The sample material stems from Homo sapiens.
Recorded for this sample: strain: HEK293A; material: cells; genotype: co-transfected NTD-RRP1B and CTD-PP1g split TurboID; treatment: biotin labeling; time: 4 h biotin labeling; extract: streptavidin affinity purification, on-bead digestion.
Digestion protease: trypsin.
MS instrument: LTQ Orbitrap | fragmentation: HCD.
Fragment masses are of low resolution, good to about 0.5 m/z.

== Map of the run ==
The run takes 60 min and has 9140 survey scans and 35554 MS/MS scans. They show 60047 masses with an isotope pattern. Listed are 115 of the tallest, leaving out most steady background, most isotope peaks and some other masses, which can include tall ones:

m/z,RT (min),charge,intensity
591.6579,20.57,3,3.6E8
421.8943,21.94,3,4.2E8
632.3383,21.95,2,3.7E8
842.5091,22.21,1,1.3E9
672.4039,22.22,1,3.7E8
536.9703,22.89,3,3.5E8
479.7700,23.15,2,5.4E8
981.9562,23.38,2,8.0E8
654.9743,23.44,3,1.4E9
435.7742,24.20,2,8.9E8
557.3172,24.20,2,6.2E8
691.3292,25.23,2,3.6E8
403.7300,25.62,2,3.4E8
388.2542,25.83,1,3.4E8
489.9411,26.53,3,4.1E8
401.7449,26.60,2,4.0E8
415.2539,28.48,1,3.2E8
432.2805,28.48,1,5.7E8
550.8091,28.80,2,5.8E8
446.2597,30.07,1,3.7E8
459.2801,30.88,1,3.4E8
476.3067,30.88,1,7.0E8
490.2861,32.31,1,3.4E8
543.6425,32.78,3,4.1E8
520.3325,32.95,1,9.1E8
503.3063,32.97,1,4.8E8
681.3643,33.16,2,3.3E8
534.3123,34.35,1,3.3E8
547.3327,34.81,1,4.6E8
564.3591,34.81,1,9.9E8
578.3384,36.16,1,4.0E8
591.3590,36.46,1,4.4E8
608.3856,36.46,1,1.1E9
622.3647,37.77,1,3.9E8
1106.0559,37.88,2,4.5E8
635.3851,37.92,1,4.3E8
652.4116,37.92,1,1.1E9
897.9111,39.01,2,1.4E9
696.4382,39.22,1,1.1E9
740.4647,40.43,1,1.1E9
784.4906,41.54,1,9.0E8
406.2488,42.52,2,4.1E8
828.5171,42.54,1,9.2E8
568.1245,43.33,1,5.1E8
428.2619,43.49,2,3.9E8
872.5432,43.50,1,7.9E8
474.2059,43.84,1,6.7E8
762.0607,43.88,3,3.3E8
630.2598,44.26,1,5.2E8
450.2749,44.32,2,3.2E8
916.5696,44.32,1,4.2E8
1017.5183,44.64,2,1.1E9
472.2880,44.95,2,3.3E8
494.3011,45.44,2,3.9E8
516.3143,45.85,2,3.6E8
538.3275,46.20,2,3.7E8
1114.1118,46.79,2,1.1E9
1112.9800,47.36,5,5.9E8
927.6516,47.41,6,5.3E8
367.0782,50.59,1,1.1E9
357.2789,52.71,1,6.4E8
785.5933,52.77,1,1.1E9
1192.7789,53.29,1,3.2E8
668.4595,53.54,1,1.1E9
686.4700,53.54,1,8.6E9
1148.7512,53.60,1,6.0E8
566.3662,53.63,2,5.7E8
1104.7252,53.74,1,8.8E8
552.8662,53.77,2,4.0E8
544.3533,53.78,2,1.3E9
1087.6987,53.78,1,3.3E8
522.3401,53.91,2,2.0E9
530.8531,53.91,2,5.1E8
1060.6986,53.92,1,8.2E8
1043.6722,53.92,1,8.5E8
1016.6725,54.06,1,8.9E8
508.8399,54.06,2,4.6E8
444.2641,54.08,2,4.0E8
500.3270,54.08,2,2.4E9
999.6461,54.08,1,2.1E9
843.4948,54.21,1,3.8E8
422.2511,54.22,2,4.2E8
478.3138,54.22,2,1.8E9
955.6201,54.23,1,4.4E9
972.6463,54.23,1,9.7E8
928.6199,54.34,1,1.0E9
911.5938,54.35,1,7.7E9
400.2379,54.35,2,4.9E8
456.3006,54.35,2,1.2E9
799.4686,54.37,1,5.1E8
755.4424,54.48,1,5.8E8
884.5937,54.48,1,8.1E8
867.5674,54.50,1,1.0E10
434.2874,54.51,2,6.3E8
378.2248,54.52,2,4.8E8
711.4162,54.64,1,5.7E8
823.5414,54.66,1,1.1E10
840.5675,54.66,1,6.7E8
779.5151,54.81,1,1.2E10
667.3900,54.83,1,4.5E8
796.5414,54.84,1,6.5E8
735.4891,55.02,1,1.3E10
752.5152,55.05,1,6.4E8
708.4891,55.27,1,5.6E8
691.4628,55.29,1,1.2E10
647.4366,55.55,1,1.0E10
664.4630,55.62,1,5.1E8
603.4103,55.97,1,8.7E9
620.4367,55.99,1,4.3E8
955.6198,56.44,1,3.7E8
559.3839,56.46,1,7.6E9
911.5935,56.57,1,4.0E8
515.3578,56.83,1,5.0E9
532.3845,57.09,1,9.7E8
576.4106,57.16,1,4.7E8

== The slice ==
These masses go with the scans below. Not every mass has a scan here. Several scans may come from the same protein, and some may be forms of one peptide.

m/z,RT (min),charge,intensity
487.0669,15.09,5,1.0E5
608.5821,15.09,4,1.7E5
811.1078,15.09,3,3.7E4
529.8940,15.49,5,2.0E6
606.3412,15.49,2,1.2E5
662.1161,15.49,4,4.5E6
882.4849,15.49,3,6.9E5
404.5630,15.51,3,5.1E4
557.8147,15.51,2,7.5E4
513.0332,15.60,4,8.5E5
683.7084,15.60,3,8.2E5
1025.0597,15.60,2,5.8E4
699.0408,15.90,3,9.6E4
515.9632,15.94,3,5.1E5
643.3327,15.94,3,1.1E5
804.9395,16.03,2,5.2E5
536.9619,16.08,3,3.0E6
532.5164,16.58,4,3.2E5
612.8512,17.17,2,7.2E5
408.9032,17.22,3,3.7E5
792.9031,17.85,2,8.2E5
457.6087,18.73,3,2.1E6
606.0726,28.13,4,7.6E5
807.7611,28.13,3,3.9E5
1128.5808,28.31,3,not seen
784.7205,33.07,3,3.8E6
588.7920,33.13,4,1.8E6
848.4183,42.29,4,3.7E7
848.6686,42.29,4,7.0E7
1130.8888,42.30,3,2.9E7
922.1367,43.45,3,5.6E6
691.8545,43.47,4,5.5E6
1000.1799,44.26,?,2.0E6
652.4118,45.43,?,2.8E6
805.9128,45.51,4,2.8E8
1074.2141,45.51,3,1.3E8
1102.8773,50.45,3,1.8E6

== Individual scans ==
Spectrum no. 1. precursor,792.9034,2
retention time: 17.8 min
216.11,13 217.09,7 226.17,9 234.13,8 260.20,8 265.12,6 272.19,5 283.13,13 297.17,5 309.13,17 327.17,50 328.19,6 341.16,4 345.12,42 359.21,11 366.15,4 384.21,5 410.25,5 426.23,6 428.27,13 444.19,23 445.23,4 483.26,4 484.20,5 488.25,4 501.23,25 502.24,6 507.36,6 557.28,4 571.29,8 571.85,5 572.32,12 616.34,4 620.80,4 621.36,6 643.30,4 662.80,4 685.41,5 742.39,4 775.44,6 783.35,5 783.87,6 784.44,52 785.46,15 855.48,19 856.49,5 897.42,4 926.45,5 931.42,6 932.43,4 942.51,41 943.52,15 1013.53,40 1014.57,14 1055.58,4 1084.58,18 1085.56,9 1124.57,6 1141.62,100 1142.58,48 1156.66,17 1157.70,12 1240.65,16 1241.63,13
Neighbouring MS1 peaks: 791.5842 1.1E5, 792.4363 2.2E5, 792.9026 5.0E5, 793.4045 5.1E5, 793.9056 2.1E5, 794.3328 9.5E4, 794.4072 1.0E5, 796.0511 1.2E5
Proposed peptide: [+27.9949]-TSQVGAASAPAKESPR
Match confidence: tentative, 50%
Other contenders: TS[+27.9949]QVGAASAPAKESPR (speculative, 35%); anything else (speculative, 15%)
Peak annotations, taking the likeliest candidate:
* 272.19 = y2
* 359.21 = y3
* 488.25 = y4
* 616.34 = y5
* 855.48 = y8
* 428.27 = y8++
* 942.51 = y9
* 1013.53 = y10
* 507.36 = y10++
* 1084.58 = y11
* 1141.62 = y12
* 571.29 = y12++
* 1240.65 = y13
* 620.80 = y13++
* 217.09 = b2
* 345.12 = b3
* 444.19 = b4
* 501.23 = b5
* 572.32 = b6
* 643.30 = b7
* 341.16 = y3-H2O
* 1124.57 = y12-NH3
* 327.17 = b3-H2O
* 426.23 = b4-H2O
* 483.26 = b5-H2O
* 484.20 = b5-NH3
* 783.35 = b9-H2O
* 783.87 = p-H2O++
* 445.23 = b4 isotope
* 502.24 = b5 isotope
* 856.49 = y8 isotope
* 943.52 = y9 isotope
* 1014.57 = y10 isotope
* 1085.56 = y11 isotope
* 1142.58 = y12 isotope
* 1241.63 = y13 isotope

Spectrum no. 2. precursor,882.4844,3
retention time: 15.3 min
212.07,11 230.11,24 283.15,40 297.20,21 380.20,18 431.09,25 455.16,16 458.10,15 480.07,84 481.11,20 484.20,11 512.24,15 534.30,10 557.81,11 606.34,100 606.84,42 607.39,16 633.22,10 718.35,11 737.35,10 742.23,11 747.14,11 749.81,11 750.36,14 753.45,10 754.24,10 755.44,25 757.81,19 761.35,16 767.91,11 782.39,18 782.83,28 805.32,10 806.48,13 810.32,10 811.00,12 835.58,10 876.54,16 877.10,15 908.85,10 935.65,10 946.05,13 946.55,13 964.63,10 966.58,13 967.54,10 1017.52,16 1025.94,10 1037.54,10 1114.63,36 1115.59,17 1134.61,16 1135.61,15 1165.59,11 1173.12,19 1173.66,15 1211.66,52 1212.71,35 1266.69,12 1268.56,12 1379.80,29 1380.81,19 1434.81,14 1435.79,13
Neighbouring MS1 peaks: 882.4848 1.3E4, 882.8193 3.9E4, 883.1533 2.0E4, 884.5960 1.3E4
Proposed peptide: AASAPAKGTPGKGATPAPPGKAGAVASQTK
Match confidence: firm, 99%
Other contenders: -
Peak annotations:
* 534.30 = y5
* 633.22 = y6
* 761.35 = y8
* 1017.52 = y11
* 1114.63 = y12
* 557.81 = y12++
* 1211.66 = y13
* 606.34 = y13++
* 1379.80 = y15
* 946.05 = y21++
* 750.36 = y25+++
* 1173.12 = y26++
* 230.11 = b3
* 755.44 = b9
* 1037.54 = b12
* 1165.59 = b14
* 1266.69 = b15
* 1434.81 = b17
* 718.35 = b17++
* 212.07 = b3-H2O
* 283.15 = b4-H2O
* 380.20 = b5-H2O
* 737.35 = b9-H2O
* 876.54 = p-H2O+++
* 1115.59 = y12 isotope
* 1212.71 = y13 isotope
* 1380.81 = y15 isotope
* 1435.79 = b17 isotope

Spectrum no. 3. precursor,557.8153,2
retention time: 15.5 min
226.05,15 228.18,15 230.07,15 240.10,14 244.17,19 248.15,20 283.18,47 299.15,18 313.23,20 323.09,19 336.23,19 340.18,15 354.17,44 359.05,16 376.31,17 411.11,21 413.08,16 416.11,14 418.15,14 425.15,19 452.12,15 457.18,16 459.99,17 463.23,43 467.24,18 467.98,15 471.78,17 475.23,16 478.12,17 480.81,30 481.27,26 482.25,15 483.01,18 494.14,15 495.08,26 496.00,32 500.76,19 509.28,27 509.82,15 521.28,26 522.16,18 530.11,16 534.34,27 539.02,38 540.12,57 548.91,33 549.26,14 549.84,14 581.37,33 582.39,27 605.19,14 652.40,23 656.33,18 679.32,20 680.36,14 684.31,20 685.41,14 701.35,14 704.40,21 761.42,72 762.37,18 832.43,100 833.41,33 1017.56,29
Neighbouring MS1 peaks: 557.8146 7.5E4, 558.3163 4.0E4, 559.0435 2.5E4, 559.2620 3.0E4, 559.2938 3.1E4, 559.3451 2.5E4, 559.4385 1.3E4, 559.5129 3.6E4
Compared with scan 2, this peptide measures about 1530.82 Da lighter. The two peak together, so the shorter may have broken off the longer in the ion source. Recurring here: that scan's y5, y8 and y11.
Proposed peptide: PGKAGAVASQTK
Match confidence: firm, 99%
Other contenders: -
Peak annotations:
* 248.15 = y2
* 376.31 = y3
* 463.23 = y4
* 534.34 = y5
* 704.40 = y7
* 761.42 = y8
* 832.43 = y9
* 480.81 = y10++
* 1017.56 = y11
* 509.28 = y11++
* 283.18 = b3
* 354.17 = b4
* 411.11 = b5
* 581.37 = b7
* 652.40 = b8
* 336.23 = b4-H2O
* 548.91 = p-H2O++
* 762.37 = y8 isotope
* 833.41 = y9 isotope

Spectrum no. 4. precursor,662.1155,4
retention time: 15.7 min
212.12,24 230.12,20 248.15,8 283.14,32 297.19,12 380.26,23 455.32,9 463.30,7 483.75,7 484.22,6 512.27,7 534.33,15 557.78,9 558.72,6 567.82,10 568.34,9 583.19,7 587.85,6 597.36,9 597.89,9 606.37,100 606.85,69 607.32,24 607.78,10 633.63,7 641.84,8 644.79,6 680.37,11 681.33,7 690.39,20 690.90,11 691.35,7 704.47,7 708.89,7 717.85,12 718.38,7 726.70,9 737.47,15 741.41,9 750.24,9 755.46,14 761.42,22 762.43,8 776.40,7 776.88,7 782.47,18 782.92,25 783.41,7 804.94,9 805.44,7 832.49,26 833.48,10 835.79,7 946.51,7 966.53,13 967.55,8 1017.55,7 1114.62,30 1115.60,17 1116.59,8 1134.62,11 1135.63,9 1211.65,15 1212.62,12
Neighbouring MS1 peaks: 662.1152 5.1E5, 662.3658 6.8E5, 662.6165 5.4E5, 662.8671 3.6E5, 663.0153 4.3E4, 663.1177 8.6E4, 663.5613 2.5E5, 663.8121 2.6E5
The same neutral mass as scan 2, at another charge and at about the same time. The peaks in common include that scan's y8, y11, y12, y12++, y13, y13++, y21++ and y25+++.
Proposed peptide: AASAPAKGTPGKGATPAPPGKAGAVASQTK
Match confidence: firm, 99%
Other contenders: -
Peak annotations:
* 248.15 = y2
* 463.30 = y4
* 534.33 = y5
* 704.47 = y7
* 761.42 = y8
* 832.49 = y9
* 1017.55 = y11
* 1114.62 = y12
* 557.78 = y12++
* 1211.65 = y13
* 606.37 = y13++
* 641.84 = y14++
* 690.39 = y15++
* 741.41 = y16++
* 776.40 = y17++
* 804.94 = y18++
* 946.51 = y21++
* 726.70 = y24+++
* 750.24 = y25+++
* 782.47 = y26+++
* 230.12 = b3
* 597.36 = b7
* 755.46 = b9
* 717.85 = b17++
* 212.12 = b3-H2O
* 283.14 = b4-H2O
* 380.26 = b5-H2O
* 737.47 = b9-H2O
* 708.89 = b17-H2O++
* 455.32 = b11++ or b16+++
* 762.43 = y8 isotope
* 833.48 = y9 isotope
* 1115.60 = y12 isotope
* 1212.62 = y13 isotope

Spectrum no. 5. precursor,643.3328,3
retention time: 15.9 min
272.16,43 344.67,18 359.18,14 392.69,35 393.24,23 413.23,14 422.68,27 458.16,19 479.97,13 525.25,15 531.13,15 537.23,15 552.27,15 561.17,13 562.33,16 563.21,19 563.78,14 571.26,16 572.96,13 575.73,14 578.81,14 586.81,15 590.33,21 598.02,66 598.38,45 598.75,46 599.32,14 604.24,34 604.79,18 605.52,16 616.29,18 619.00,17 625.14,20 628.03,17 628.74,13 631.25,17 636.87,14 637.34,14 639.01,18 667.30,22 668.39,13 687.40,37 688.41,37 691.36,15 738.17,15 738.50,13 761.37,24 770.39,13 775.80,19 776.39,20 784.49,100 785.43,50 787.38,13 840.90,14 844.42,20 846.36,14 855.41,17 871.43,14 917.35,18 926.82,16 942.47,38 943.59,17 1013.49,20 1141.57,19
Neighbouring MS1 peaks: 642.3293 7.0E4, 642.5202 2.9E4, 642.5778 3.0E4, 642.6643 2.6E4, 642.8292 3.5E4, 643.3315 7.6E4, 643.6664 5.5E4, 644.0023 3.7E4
Proposed peptide: [+27.9949]-ASGKTSQVGAASAPAKESPR
Match confidence: fair, 70%
Other contenders: AS[+27.9949]GKTSQVGAASAPAKESPR (speculative, 15%); anything else (speculative, 15%)
Peak annotations, taking the likeliest candidate:
* 272.16 = y2
* 359.18 = y3
* 616.29 = y5
* 687.40 = y6
* 784.49 = y7
* 392.69 = y7++
* 855.41 = y8
* 942.47 = y9
* 1013.49 = y10
* 1141.57 = y12
* 571.26 = y12++
* 871.43 = y18++
* 787.38 = b8
* 844.42 = b9
* 422.68 = b9++
* 458.16 = b10++
* 537.23 = b12++
* 572.96 = b13++
* 563.78 = b13-H2O++
* 776.39 = b17-H2O++
* 344.67 = b7++ or y6++
* 562.33 = y12-H2O++ or y17+++
* 637.34 = p-H2O+++
* 943.59 = y9 isotope

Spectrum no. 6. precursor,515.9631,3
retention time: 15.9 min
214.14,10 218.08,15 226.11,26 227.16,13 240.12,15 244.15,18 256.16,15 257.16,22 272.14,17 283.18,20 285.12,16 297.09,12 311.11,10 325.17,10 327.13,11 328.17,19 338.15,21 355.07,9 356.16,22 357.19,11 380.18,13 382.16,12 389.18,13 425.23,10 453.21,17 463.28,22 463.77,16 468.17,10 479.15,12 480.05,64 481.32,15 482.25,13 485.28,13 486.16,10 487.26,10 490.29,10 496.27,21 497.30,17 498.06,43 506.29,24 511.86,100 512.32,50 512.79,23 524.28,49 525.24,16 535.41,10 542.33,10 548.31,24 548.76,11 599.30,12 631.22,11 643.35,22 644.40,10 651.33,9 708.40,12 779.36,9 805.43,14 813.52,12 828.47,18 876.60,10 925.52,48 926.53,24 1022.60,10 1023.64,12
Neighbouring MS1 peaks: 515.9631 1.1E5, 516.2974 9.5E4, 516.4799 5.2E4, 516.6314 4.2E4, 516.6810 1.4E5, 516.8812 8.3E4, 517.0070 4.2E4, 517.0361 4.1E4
Proposed peptide: K[+27.9949]GAAPAPPGKTGPAVAK
Match confidence: fair, 75%
Other contenders: [+27.9949]-KGAAPAPPGKTGPAVAK (speculative, 10%); anything else (speculative, 15%)
Peak annotations, taking the likeliest candidate:
* 218.08 = y2
* 485.28 = y5
* 542.33 = y6
* 643.35 = y7
* 828.47 = y9
* 925.52 = y10
* 463.28 = y10++
* 1022.60 = y11
* 511.86 = y11++
* 214.14 = b2
* 285.12 = b3
* 356.16 = b4
* 453.21 = b5
* 524.28 = b6
* 311.11 = b7++
* 338.15 = b4-H2O
* 506.29 = b6-H2O
* 257.16 = a3
* 328.17 = a4
* 425.23 = a5
* 496.27 = a6
* 644.40 = y7 isotope
* 926.53 = y10 isotope

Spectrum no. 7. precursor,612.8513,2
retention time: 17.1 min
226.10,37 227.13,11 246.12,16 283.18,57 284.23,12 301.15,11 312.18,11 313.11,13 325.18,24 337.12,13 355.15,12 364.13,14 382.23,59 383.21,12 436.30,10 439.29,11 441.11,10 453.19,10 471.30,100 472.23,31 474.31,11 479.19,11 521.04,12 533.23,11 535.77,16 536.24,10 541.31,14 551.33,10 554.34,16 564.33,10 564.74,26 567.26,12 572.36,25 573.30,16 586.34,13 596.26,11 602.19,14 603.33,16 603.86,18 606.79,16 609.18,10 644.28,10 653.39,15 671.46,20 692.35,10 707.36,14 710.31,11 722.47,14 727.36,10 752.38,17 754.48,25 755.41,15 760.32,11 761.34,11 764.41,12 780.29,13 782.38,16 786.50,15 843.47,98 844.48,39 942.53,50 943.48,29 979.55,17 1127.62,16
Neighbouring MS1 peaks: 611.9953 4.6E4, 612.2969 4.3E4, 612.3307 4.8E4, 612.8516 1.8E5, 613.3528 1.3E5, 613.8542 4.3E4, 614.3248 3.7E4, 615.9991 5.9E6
Proposed peptide: PGKVGDVTPQVK
Match confidence: firm, 99%
Other contenders: -
Peak annotations:
* 246.12 = y2
* 471.30 = y4
* 572.36 = y5
* 671.46 = y6
* 786.50 = y7
* 843.47 = y8
* 942.53 = y9
* 1127.62 = y11
* 564.33 = y11++
* 283.18 = b3
* 382.23 = b4
* 439.29 = b5
* 554.34 = b6
* 653.39 = b7
* 754.48 = b8
* 979.55 = b10
* 536.24 = b6-H2O or y10++
* 603.86 = p-H2O++
* 383.21 = b4 isotope
* 472.23 = y4 isotope
* 755.41 = b8 isotope
* 844.48 = y8 isotope
* 943.48 = y9 isotope

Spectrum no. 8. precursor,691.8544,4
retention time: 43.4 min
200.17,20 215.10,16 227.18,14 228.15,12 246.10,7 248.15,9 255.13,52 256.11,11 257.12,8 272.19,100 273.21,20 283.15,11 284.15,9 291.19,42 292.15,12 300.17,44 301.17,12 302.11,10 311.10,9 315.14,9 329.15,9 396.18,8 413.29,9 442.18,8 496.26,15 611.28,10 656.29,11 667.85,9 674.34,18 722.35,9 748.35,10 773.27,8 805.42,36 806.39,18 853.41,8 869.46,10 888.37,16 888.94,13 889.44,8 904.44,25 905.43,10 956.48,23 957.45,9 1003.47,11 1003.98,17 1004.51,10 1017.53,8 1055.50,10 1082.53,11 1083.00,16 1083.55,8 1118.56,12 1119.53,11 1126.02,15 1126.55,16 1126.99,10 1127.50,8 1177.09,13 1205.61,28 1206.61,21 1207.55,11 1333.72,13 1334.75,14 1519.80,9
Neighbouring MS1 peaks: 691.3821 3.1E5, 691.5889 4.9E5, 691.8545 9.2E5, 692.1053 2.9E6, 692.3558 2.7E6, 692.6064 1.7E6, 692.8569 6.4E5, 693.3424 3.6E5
Proposed peptide: WLLTSGTTEANAWKSTLVGHDTFTK
Match confidence: firm, 99%
Other contenders: -
Peak annotations:
* 248.15 = y2
* 496.26 = y4
* 611.28 = y5
* 748.35 = y6
* 805.42 = y7
* 904.44 = y8
* 1017.53 = y9
* 1118.56 = y10
* 1205.61 = y11
* 1333.72 = y12
* 667.85 = y12++
* 1519.80 = y13
* 853.41 = y15++
* 888.37 = y16++
* 1003.98 = y18++
* 1083.00 = y20++
* 722.35 = y20+++
* 300.17 = b2
* 413.29 = b3
* 272.19 = a2
* 1126.02 = y21++ or b21-H2O++
* 806.39 = y7 isotope
* 905.43 = y8 isotope
* 1206.61 = y11 isotope

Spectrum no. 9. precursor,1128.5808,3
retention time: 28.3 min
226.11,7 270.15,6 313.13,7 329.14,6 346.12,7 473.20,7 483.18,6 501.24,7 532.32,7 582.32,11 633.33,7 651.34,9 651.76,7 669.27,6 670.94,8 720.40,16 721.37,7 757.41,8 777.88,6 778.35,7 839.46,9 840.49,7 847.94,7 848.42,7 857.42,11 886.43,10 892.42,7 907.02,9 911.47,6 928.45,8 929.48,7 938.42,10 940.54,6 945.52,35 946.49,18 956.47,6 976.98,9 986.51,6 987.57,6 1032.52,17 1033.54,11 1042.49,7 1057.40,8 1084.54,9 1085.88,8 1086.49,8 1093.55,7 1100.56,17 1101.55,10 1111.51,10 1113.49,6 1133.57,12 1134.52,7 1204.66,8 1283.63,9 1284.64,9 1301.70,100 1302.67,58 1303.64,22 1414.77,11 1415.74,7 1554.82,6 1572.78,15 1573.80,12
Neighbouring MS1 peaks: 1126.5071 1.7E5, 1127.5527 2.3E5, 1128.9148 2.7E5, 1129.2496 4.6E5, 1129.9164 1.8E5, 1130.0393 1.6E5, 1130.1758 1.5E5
Proposed peptide: ISDGKKQEGPATQVDSAVGTLPATSPQSTSVQAK
Match confidence: firm, 99%
Other contenders: -
Peak annotations:
* 346.12 = y3
* 532.32 = y5
* 633.33 = y6
* 720.40 = y7
* 848.42 = y8
* 945.52 = y9
* 1032.52 = y10
* 1133.57 = y11
* 1204.66 = y12
* 1301.70 = y13
* 1414.77 = y14
* 1572.78 = y16
* 1086.49 = y22++
* 501.24 = b5
* 757.41 = b7
* 886.43 = b8
* 1111.51 = b11
* 670.94 = b13++
* 857.42 = b17++
* 1042.49 = b21++
* 329.14 = y3-NH3
* 928.45 = y9-NH3
* 1283.63 = y13-H2O
* 483.18 = b5-H2O
* 1093.55 = b11-H2O
* 847.94 = b17-H2O++
* 976.98 = b20-NH3++ or b20-H2O++
* 721.37 = y7 isotope
* 946.49 = y9 isotope
* 1033.54 = y10 isotope
* 1134.52 = y11 isotope
* 1302.67 = y13 isotope
* 1415.74 = y14 isotope
* 1573.80 = y16 isotope

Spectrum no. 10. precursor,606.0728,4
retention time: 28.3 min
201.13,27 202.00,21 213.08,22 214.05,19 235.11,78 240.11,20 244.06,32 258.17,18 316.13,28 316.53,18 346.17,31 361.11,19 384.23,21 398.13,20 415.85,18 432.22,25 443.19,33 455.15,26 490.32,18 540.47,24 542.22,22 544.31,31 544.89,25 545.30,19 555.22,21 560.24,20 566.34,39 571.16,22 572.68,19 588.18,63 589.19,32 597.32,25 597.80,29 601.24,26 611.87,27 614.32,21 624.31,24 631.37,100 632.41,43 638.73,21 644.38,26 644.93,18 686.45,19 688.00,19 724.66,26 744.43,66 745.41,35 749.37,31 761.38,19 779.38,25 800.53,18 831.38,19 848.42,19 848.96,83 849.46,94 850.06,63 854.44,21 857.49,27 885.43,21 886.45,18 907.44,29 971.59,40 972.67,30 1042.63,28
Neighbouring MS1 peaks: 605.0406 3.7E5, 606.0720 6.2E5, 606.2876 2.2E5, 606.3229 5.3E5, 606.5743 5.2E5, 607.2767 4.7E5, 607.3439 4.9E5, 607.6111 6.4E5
Proposed peptide: TGNSMPHPATGKTVANLLSGKSPR
Match confidence: firm, 99%
Other contenders: -
Peak annotations:
* 544.31 = y5
* 631.37 = y6
* 744.43 = y7
* 857.49 = y8
* 971.59 = y9
* 1042.63 = y10
* 800.53 = y16++
* 849.46 = y17++
* 566.34 = y17+++
* 588.18 = b6
* 614.32 = y6-NH3
* 560.24 = a6 or b17+++
* 589.19 = b6 isotope
* 632.41 = y6 isotope
* 745.41 = y7 isotope
* 972.67 = y9 isotope

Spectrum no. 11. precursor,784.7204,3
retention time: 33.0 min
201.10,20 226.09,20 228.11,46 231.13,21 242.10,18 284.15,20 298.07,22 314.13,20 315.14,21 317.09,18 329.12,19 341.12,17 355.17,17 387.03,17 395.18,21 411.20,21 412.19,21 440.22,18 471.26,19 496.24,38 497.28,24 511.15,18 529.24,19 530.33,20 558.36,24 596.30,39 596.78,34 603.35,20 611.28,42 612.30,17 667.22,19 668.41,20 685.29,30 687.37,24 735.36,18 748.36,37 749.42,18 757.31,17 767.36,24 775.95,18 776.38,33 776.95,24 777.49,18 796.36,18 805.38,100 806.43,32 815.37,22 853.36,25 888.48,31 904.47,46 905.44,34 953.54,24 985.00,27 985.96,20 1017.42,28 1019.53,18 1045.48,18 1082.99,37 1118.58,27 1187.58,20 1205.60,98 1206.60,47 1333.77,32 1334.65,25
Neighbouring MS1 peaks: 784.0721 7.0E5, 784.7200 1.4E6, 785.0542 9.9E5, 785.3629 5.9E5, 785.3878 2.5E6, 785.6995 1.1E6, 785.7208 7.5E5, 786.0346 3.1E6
Against scan 8, the neutral mass is about 412.25 Da lighter. The peaks in common include that scan's y8, y9, y10, y11, y12, y15++, y16++ and y20++.
Proposed peptide: TSGTTEANAWKSTLVGHDTFTK
Match confidence: firm, 99%
Other contenders: -
Peak annotations:
* 395.18 = y3
* 496.24 = y4
* 611.28 = y5
* 748.36 = y6
* 805.38 = y7
* 904.47 = y8
* 1017.42 = y9
* 1118.58 = y10
* 1205.60 = y11
* 603.35 = y11++
* 1333.77 = y12
* 667.22 = y12++
* 796.36 = y14++
* 853.36 = y15++
* 888.48 = y16++
* 1082.99 = y20++
* 1019.53 = b10
* 668.41 = b13++
* 231.13 = y2-NH3
* 1187.58 = y11-H2O
* 228.11 = b3-H2O
* 329.12 = b4-H2O
* 815.37 = b9-H2O
* 612.30 = y5 isotope
* 749.42 = y6 isotope
* 806.43 = y7 isotope
* 905.44 = y8 isotope
* 1206.60 = y11 isotope
* 1334.65 = y12 isotope

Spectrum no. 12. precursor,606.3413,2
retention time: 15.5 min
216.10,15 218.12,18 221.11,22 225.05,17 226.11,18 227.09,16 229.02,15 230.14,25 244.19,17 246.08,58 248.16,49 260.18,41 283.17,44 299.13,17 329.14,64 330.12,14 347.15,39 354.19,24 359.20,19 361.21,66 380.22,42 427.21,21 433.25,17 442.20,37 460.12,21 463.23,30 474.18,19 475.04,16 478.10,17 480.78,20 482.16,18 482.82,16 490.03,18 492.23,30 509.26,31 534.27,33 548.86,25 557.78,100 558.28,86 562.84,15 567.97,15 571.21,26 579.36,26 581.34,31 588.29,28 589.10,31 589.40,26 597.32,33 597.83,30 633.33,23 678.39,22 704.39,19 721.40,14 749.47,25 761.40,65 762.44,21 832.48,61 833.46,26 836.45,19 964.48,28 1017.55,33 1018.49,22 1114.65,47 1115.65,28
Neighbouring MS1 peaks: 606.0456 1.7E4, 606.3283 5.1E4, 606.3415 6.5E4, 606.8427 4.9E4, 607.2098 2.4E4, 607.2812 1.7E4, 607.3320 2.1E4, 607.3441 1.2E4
Against scan 3, the neutral mass is about 97.05 Da heavier. The two peak together, so the shorter may have broken off the longer in the ion source. The peaks in common include scan 3's y4, y5, y7, y8, y9, y10++, y11 and y11++. Moved by the same mass: that scan's b3 to 380.22 (b4 here), b7 to 678.39 (b8 here), b8 to 749.47 (b9 here).
Proposed peptide: PPGKAGAVASQTK
Match confidence: firm, 99%
Other contenders: -
Peak annotations:
* 248.16 = y2
* 463.23 = y4
* 534.27 = y5
* 633.33 = y6
* 704.39 = y7
* 761.40 = y8
* 832.48 = y9
* 480.78 = y10++
* 1017.55 = y11
* 509.26 = y11++
* 1114.65 = y12
* 557.78 = y12++
* 380.22 = b4
* 579.36 = b7
* 678.39 = b8
* 749.47 = b9
* 836.45 = b10
* 964.48 = b11
* 230.14 = y2-H2O
* 359.20 = y3-NH3
* 433.25 = b5-H2O
* 721.40 = a9
* 597.32 = p-H2O++
* 762.44 = y8 isotope
* 833.46 = y9 isotope
* 1018.49 = y11 isotope
* 1115.65 = y12 isotope

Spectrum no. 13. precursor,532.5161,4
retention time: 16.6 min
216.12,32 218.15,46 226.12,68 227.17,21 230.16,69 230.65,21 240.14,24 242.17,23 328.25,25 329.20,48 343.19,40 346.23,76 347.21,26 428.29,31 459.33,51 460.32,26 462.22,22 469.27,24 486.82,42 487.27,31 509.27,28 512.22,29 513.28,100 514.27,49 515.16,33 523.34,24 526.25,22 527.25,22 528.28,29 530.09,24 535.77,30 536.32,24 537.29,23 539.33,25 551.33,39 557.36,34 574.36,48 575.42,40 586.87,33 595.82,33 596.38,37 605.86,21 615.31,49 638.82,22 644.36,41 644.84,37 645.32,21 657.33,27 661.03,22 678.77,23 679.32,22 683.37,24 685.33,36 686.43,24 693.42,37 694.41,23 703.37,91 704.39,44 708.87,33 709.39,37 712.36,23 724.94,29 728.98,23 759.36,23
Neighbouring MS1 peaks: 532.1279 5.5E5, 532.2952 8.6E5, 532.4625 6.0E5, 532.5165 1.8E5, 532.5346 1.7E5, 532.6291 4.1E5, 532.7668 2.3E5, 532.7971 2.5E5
Proposed peptide: RIQDPTEDAEAEDTPRKR
Match confidence: firm, 99%
Other contenders: -
Peak annotations:
* 459.33 = y3
* 657.33 = y5
* 551.33 = y9++
* 586.87 = y10++
* 644.36 = y11++
* 708.87 = y12++
* 759.36 = y13++
* 513.28 = b4
* 242.17 = a2
* 539.33 = y4-NH3 or y14+++
* 528.28 = p-H2O++++

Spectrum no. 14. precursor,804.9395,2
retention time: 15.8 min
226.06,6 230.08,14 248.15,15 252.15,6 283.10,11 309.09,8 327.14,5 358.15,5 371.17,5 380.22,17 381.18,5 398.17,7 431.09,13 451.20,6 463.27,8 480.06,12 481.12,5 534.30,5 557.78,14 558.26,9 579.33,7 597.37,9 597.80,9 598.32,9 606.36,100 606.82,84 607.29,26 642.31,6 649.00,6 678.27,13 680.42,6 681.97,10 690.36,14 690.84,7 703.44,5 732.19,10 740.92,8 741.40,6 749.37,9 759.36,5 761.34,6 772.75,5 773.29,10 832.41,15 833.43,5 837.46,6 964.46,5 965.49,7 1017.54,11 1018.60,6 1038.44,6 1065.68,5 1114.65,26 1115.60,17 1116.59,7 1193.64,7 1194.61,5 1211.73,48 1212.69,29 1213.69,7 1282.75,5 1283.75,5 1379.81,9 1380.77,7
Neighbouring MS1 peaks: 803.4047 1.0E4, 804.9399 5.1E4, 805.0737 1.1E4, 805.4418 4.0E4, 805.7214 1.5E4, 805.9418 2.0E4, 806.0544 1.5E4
Against scan 12, this peptide measures about 397.20 Da heavier. Shared peaks include scan 12's y2, y4, y5, y8, y9, y11, y12 and y12++.
Proposed peptide: GATPAPPGKAGAVASQTK
Match confidence: firm, 99%
Other contenders: -
Peak annotations:
* 248.15 = y2
* 463.27 = y4
* 534.30 = y5
* 761.34 = y8
* 832.41 = y9
* 1017.54 = y11
* 1114.65 = y12
* 557.78 = y12++
* 1211.73 = y13
* 606.36 = y13++
* 1282.75 = y14
* 1379.81 = y15
* 690.36 = y15++
* 740.92 = y16++
* 230.08 = b3
* 327.14 = b4
* 398.17 = b5
* 358.15 = y3-H2O
* 1193.64 = y13-H2O
* 597.37 = y13-H2O++
* 309.09 = b4-H2O
* 380.22 = b5-H2O
* 759.36 = b9-H2O
* 749.37 = a9
* 833.43 = y9 isotope
* 1018.60 = y11 isotope
* 1115.60 = y12 isotope
* 1212.69 = y13 isotope
* 1283.75 = y14 isotope
* 1380.77 = y15 isotope

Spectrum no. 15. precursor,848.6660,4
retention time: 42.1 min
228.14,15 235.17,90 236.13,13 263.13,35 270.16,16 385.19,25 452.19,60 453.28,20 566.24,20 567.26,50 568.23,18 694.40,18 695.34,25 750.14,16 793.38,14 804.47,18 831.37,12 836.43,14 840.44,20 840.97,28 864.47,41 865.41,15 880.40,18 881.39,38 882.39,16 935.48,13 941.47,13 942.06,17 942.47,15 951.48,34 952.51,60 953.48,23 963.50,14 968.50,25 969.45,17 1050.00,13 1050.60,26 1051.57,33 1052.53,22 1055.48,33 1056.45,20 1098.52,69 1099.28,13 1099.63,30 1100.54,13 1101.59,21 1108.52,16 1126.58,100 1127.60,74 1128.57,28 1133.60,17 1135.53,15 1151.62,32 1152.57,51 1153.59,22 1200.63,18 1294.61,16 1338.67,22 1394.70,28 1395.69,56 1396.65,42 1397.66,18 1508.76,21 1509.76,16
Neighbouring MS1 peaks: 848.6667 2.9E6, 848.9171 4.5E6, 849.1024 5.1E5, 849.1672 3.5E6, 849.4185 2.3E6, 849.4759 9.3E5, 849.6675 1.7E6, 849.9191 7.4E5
Proposed peptide: YVLTGRYDSAPATDGSGTALGWTVAWKN[+0.9840]NYR
Match confidence: fair, 80%
Other contenders: YVLTGRYDSAPATDGSGTALGWTVAWKNN[+0.9840]YR (speculative, 10%)
Peak annotations, taking the likeliest candidate:
* 452.19 = y3
* 567.26 = y4
* 695.34 = y5
* 881.39 = y6
* 952.51 = y7
* 1051.57 = y8
* 1152.57 = y9
* 1338.67 = y10
* 1508.76 = y12
* 840.97 = y14++
* 941.47 = y17++
* 1050.00 = y19++
* 1133.60 = y21++
* 263.13 = b2
* 968.50 = b8
* 1055.48 = b9
* 1126.58 = b10
* 1294.61 = b12
* 935.48 = y7-NH3
* 1135.53 = y9-NH3
* 836.43 = b7-NH3
* 951.48 = b8-NH3
* 1108.52 = b10-H2O
* 235.17 = a2
* 1098.52 = a10
* 942.47 = b19++ or b27+++
* 1395.69 = y11 or b13
* 453.28 = y3 isotope
* 568.23 = y4 isotope
* 882.39 = y6 isotope
* 953.48 = y7 isotope
* 969.45 = b8 isotope
* 1052.53 = y8 isotope
* 1056.45 = b9 isotope
* 1127.60 = b10 isotope
* 1153.59 = y9 isotope
* 1509.76 = y12 isotope

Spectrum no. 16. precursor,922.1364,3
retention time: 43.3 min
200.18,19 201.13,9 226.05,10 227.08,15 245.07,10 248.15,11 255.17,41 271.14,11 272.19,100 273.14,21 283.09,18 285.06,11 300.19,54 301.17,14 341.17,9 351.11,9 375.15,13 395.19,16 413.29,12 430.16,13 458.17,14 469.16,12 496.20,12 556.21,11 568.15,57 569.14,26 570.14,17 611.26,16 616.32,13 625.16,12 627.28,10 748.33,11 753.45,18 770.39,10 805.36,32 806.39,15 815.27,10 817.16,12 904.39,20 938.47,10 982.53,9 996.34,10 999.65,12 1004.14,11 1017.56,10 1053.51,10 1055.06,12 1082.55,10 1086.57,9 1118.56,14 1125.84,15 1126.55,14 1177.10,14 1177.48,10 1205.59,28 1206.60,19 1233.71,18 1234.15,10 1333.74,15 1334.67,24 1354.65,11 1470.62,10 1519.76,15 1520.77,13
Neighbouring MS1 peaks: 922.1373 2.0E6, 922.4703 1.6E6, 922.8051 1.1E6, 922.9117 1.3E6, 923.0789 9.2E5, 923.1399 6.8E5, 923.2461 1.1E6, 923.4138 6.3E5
The same neutral mass as scan 8, at another charge and at about the same time. Recurring here: that scan's y7, y8, y9, y10, y11, y12, y13 and y20++.
Proposed peptide: WLLTSGTTEANAWKSTLVGHDTFTK
Match confidence: firm, 99%
Other contenders: -
Peak annotations:
* 248.15 = y2
* 395.19 = y3
* 496.20 = y4
* 611.26 = y5
* 748.33 = y6
* 805.36 = y7
* 904.39 = y8
* 1017.56 = y9
* 1118.56 = y10
* 1205.59 = y11
* 1333.74 = y12
* 1519.76 = y13
* 1082.55 = y20++
* 300.19 = b2
* 413.29 = b3
* 272.19 = a2
* 806.39 = y7 isotope
* 1206.60 = y11 isotope
* 1520.77 = y13 isotope

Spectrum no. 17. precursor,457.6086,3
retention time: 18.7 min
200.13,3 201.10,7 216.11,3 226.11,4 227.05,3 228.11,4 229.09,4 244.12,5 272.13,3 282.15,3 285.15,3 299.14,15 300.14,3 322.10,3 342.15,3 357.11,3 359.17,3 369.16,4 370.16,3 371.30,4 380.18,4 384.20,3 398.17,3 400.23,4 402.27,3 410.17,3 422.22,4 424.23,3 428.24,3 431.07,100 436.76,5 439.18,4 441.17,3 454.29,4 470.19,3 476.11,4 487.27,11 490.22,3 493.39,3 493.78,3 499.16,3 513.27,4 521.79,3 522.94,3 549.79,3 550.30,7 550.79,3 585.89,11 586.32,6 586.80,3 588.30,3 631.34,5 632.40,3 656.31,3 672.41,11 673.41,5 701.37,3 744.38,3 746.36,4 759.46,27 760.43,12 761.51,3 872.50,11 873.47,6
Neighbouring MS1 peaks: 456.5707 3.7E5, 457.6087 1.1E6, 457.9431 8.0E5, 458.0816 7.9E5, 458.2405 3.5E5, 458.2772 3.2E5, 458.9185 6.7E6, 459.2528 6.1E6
Proposed peptide: TVANLLSGKSPRK
Match confidence: firm, 99%
Other contenders: -
Peak annotations:
* 400.23 = y3
* 487.27 = y4
* 672.41 = y6
* 759.46 = y7
* 380.18 = y7++
* 872.50 = y8
* 436.76 = y8++
* 550.30 = y10++
* 585.89 = y11++
* 201.10 = b2
* 272.13 = b3
* 673.41 = y6 isotope
* 760.43 = y7 isotope
* 873.47 = y8 isotope

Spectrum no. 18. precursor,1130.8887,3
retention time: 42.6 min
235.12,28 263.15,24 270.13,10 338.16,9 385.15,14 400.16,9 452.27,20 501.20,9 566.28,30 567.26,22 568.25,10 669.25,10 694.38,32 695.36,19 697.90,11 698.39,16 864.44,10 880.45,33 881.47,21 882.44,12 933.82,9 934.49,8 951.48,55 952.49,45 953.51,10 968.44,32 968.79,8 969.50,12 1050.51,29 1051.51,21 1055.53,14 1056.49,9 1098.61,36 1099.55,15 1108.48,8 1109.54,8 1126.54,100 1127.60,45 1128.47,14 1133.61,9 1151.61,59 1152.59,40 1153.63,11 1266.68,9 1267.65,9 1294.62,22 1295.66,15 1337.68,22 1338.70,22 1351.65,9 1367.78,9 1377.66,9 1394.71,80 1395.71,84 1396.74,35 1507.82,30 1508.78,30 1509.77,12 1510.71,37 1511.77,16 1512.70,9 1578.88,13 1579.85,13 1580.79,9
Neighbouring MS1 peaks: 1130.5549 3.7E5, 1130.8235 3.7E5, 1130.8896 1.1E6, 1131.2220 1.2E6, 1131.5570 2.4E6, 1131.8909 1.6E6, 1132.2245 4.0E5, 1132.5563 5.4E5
Proposed peptide: YVLTGRYDSAPATDGSGTALGWTVAWKNNYR
Match confidence: firm, 99%
Other contenders: -
Peak annotations:
* 338.16 = y2
* 452.27 = y3
* 566.28 = y4
* 694.38 = y5
* 880.45 = y6
* 951.48 = y7
* 1050.51 = y8
* 1151.61 = y9
* 1337.68 = y10
* 669.25 = y10++
* 1394.71 = y11
* 697.90 = y11++
* 1507.82 = y12
* 1578.88 = y13
* 263.15 = b2
* 968.44 = b8
* 1055.53 = b9
* 1126.54 = b10
* 1294.62 = b12
* 1395.71 = b13
* 1510.71 = b14
* 934.49 = y7-NH3
* 1108.48 = b10-H2O
* 1109.54 = b10-NH3
* 235.12 = a2
* 1098.61 = a10
* 1266.68 = a12
* 1377.66 = b13-H2O or y11-NH3
* 695.36 = y5 isotope
* 881.47 = y6 isotope
* 1051.51 = y8 isotope
* 1056.49 = b9 isotope
* 1127.60 = b10 isotope
* 1152.59 = y9 isotope
* 1295.66 = b12 isotope
* 1338.70 = y10 isotope
* 1396.74 = b13 isotope
* 1511.77 = b14 isotope
* 1579.85 = y13 isotope

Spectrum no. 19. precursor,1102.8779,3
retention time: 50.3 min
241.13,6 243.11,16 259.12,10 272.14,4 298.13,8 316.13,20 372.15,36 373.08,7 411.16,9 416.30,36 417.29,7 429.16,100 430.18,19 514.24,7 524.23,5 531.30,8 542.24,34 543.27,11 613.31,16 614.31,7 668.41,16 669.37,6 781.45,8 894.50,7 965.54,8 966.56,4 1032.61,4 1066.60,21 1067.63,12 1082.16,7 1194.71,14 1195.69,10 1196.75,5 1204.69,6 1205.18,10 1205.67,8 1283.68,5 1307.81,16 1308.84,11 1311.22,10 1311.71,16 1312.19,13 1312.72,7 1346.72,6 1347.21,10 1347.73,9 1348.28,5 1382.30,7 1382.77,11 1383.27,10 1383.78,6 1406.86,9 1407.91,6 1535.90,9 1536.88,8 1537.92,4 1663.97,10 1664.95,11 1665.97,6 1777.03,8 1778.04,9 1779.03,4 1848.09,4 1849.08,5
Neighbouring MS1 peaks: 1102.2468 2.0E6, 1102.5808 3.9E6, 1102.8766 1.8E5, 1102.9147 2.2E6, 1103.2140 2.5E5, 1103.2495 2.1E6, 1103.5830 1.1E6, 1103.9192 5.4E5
Proposed peptide: no peptide assigned

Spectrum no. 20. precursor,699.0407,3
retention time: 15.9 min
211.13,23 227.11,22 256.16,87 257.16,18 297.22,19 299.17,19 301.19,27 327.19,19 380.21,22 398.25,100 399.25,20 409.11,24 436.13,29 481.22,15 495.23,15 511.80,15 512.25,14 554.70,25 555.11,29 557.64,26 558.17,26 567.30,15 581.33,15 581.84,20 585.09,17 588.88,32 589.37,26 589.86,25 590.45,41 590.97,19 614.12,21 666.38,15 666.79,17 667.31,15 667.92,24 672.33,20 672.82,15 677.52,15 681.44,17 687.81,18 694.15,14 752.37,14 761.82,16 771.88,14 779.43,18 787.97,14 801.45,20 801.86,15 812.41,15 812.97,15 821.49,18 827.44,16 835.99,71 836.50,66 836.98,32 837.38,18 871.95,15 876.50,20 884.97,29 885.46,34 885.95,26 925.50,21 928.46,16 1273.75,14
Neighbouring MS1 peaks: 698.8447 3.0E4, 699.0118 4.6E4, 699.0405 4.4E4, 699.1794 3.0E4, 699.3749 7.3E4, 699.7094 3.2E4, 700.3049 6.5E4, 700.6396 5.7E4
Proposed peptide: no confident match

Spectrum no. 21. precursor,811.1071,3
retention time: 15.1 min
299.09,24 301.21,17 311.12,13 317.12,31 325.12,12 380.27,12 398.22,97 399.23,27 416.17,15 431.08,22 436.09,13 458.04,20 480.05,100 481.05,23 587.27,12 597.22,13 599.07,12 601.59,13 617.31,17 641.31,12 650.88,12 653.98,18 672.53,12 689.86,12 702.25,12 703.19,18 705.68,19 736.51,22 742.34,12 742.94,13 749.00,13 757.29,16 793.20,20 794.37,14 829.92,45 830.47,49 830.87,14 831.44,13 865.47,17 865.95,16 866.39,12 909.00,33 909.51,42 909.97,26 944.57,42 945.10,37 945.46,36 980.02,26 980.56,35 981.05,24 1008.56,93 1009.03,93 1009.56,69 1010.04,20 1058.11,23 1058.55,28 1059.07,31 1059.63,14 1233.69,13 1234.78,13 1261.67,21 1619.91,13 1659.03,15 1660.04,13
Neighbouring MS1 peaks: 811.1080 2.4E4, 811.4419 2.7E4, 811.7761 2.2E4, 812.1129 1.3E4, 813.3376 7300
Proposed peptide: TSQVGAASAPAKESPRKGAAPAPPGK
Match confidence: good, 90%
Other contenders: -
Peak annotations:
* 301.21 = y3
* 398.22 = y4
* 1233.69 = y13
* 617.31 = y13++
* 1659.03 = y17
* 830.47 = y17++
* 865.47 = y18++
* 909.00 = y19++
* 944.57 = y20++
* 980.02 = y21++
* 653.98 = y21+++
* 1009.03 = y22++
* 1058.55 = y23++
* 317.12 = b3
* 416.17 = b4
* 702.25 = b8
* 380.27 = y4-H2O
* 299.09 = b3-H2O
* 597.22 = b7-H2O
* 587.27 = a7
* 1234.78 = y13 isotope
* 1660.04 = y17 isotope

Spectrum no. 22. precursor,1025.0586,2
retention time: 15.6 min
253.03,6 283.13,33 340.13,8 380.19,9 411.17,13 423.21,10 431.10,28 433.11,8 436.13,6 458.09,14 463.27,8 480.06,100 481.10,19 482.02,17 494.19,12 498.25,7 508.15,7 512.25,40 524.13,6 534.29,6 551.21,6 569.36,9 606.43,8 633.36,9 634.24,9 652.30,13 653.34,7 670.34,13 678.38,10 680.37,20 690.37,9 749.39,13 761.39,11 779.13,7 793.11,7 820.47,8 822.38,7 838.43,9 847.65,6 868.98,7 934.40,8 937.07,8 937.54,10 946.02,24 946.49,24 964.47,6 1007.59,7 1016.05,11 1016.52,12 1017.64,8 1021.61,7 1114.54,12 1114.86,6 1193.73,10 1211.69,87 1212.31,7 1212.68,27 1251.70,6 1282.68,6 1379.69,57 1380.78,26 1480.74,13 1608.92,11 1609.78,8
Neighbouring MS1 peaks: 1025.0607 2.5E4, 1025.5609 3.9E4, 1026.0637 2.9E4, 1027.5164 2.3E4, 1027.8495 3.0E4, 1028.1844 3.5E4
Against scan 14, the neutral mass is about 440.24 Da heavier. Recurring here: that scan's y5, y8, y12, y13, y13++, y14, y15 and y15++. Moved by the same mass: scan 14's b3 to 670.34 (b8 here), b5 to 838.43 (b10 here).
Proposed peptide: GTPGKGATPAPPGKAGAVASQTK
Match confidence: firm, 99%
Other contenders: -
Peak annotations:
* 463.27 = y4
* 534.29 = y5
* 633.36 = y6
* 761.39 = y8
* 1114.54 = y12
* 1211.69 = y13
* 606.43 = y13++
* 1282.68 = y14
* 1379.69 = y15
* 690.37 = y15++
* 1480.74 = y16
* 1608.92 = y18
* 868.98 = y19++
* 946.02 = y21++
* 498.25 = b6
* 569.36 = b7
* 670.34 = b8
* 838.43 = b10
* 1193.73 = y13-H2O
* 937.07 = y21-H2O++
* 423.21 = b5-H2O
* 480.06 = b6-H2O
* 551.21 = b7-H2O
* 652.30 = b8-H2O
* 749.39 = b9-H2O
* 820.47 = b10-H2O
* 1016.05 = p-H2O++
* 1380.78 = y15 isotope
* 1609.78 = y18 isotope

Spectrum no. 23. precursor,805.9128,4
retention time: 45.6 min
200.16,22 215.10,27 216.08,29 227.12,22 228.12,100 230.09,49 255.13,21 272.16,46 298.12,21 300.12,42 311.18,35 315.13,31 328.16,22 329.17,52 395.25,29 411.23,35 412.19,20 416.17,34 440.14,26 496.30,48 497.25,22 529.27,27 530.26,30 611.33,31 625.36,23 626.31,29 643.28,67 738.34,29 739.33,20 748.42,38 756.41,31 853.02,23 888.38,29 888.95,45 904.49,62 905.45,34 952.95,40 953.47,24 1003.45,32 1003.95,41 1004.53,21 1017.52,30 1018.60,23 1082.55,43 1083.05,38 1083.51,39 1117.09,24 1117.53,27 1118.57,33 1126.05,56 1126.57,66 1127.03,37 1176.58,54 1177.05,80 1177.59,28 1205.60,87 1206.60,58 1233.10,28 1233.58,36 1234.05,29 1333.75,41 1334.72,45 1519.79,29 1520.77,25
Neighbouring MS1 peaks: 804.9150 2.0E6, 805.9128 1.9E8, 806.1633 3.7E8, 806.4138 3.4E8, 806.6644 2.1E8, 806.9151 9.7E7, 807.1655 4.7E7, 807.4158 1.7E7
Compared with scan 8, the neutral mass is about 456.23 Da heavier. The peaks in common include that scan's y9, y10, y11, y12, y13, y15++, y18++ and y20++. Moved by the same mass: scan 8's b2 to 756.41 (b6 here).
Proposed peptide: INTQWLLTSGTTEANAWKSTLVGHDTFTK
Match confidence: firm, 99%
Other contenders: -
Peak annotations:
* 395.25 = y3
* 496.30 = y4
* 611.33 = y5
* 748.42 = y6
* 904.49 = y8
* 1017.52 = y9
* 1118.57 = y10
* 1205.60 = y11
* 1333.75 = y12
* 1519.79 = y13
* 853.02 = y15++
* 888.95 = y16++
* 952.95 = y17++
* 1003.95 = y18++
* 1082.55 = y20++
* 1126.05 = y21++
* 1177.05 = y22++
* 1233.58 = y23++
* 228.12 = b2
* 329.17 = b3
* 643.28 = b5
* 756.41 = b6
* 529.27 = b9++
* 1117.09 = y21-H2O++
* 311.18 = b3-H2O
* 440.14 = b4-NH3
* 625.36 = b5-H2O
* 626.31 = b5-NH3
* 738.34 = b6-H2O
* 200.16 = a2
* 905.45 = y8 isotope
* 1018.60 = y9 isotope
* 1206.60 = y11 isotope
* 1520.77 = y13 isotope

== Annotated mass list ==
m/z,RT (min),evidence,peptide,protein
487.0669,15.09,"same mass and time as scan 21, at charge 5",TSQVGAASAPAKESPRKGAAPAPPGK,TCOF1
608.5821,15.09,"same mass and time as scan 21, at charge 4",TSQVGAASAPAKESPRKGAAPAPPGK,TCOF1
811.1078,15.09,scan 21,TSQVGAASAPAKESPRKGAAPAPPGK,TCOF1
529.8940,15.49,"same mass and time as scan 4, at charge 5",AASAPAKGTPGKGATPAPPGKAGAVASQTK,TCOF1
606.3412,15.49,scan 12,PPGKAGAVASQTK,TCOF1
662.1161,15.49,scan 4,AASAPAKGTPGKGATPAPPGKAGAVASQTK,TCOF1
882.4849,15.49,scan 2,AASAPAKGTPGKGATPAPPGKAGAVASQTK,TCOF1
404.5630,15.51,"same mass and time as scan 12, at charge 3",PPGKAGAVASQTK,TCOF1
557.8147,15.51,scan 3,PGKAGAVASQTK,TCOF1
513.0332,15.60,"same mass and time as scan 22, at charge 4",GTPGKGATPAPPGKAGAVASQTK,TCOF1
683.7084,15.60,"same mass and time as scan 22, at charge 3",GTPGKGATPAPPGKAGAVASQTK,TCOF1
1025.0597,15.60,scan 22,GTPGKGATPAPPGKAGAVASQTK,TCOF1
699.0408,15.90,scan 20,not assigned,-
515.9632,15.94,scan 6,K[+27.9949]GAAPAPPGKTGPAVAK (site uncertain),TCOF1
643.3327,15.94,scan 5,[+27.9949]-ASGKTSQVGAASAPAKESPR (site uncertain),TCOF1
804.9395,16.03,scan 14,GATPAPPGKAGAVASQTK,TCOF1
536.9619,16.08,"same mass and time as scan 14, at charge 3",GATPAPPGKAGAVASQTK,TCOF1
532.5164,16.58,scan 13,RIQDPTEDAEAEDTPRKR,NSD2
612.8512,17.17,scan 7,PGKVGDVTPQVK,TCOF1
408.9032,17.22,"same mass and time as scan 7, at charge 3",PGKVGDVTPQVK,TCOF1
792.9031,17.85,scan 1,[+27.9949]-TSQVGAASAPAKESPR (site uncertain),TCOF1
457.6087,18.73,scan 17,TVANLLSGKSPRK,TCOF1
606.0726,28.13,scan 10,TGNSMPHPATGKTVANLLSGKSPR,TCOF1
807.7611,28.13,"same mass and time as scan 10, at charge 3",TGNSMPHPATGKTVANLLSGKSPR,TCOF1
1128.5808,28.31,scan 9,ISDGKKQEGPATQVDSAVGTLPATSPQSTSVQAK,a variant or close relative of TCOF1
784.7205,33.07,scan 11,TSGTTEANAWKSTLVGHDTFTK,"Streptavidin (P22629) of Streptomyces avidinii, a contaminant"
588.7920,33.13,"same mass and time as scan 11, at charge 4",TSGTTEANAWKSTLVGHDTFTK,"Streptavidin (P22629) of Streptomyces avidinii, a contaminant"
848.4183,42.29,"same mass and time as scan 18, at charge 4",YVLTGRYDSAPATDGSGTALGWTVAWKNNYR,"Streptavidin (P22629) of Streptomyces avidinii, a contaminant"
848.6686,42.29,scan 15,YVLTGRYDSAPATDGSGTALGWTVAWKN[+0.9840]NYR (site uncertain),"Streptavidin (P22629) of Streptomyces avidinii, a contaminant"
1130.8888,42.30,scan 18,YVLTGRYDSAPATDGSGTALGWTVAWKNNYR,"Streptavidin (P22629) of Streptomyces avidinii, a contaminant"
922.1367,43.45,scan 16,WLLTSGTTEANAWKSTLVGHDTFTK,"Streptavidin (P22629) of Streptomyces avidinii, a contaminant"
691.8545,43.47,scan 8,WLLTSGTTEANAWKSTLVGHDTFTK,"Streptavidin (P22629) of Streptomyces avidinii, a contaminant"
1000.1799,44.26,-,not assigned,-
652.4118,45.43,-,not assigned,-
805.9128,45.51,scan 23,INTQWLLTSGTTEANAWKSTLVGHDTFTK,"Streptavidin (P22629) of Streptomyces avidinii, a contaminant"
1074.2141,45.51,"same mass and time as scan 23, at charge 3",INTQWLLTSGTTEANAWKSTLVGHDTFTK,"Streptavidin (P22629) of Streptomyces avidinii, a contaminant"
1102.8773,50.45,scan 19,not assigned,-

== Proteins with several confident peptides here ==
- Scans 1, 2, 3, 4, 5, 6, 7, 9, 10, 12, 14, 17, 21 and 22: 13 peptides of Treacle protein (TCOF1, Q13428) or of its close relatives.
- Scans 8, 11, 15, 16, 18 and 23: 4 peptides of Streptavidin (P22629, Streptomyces avidinii), a common contaminant. These scans cover residues 78-108 and 128-156 of its 183 residues.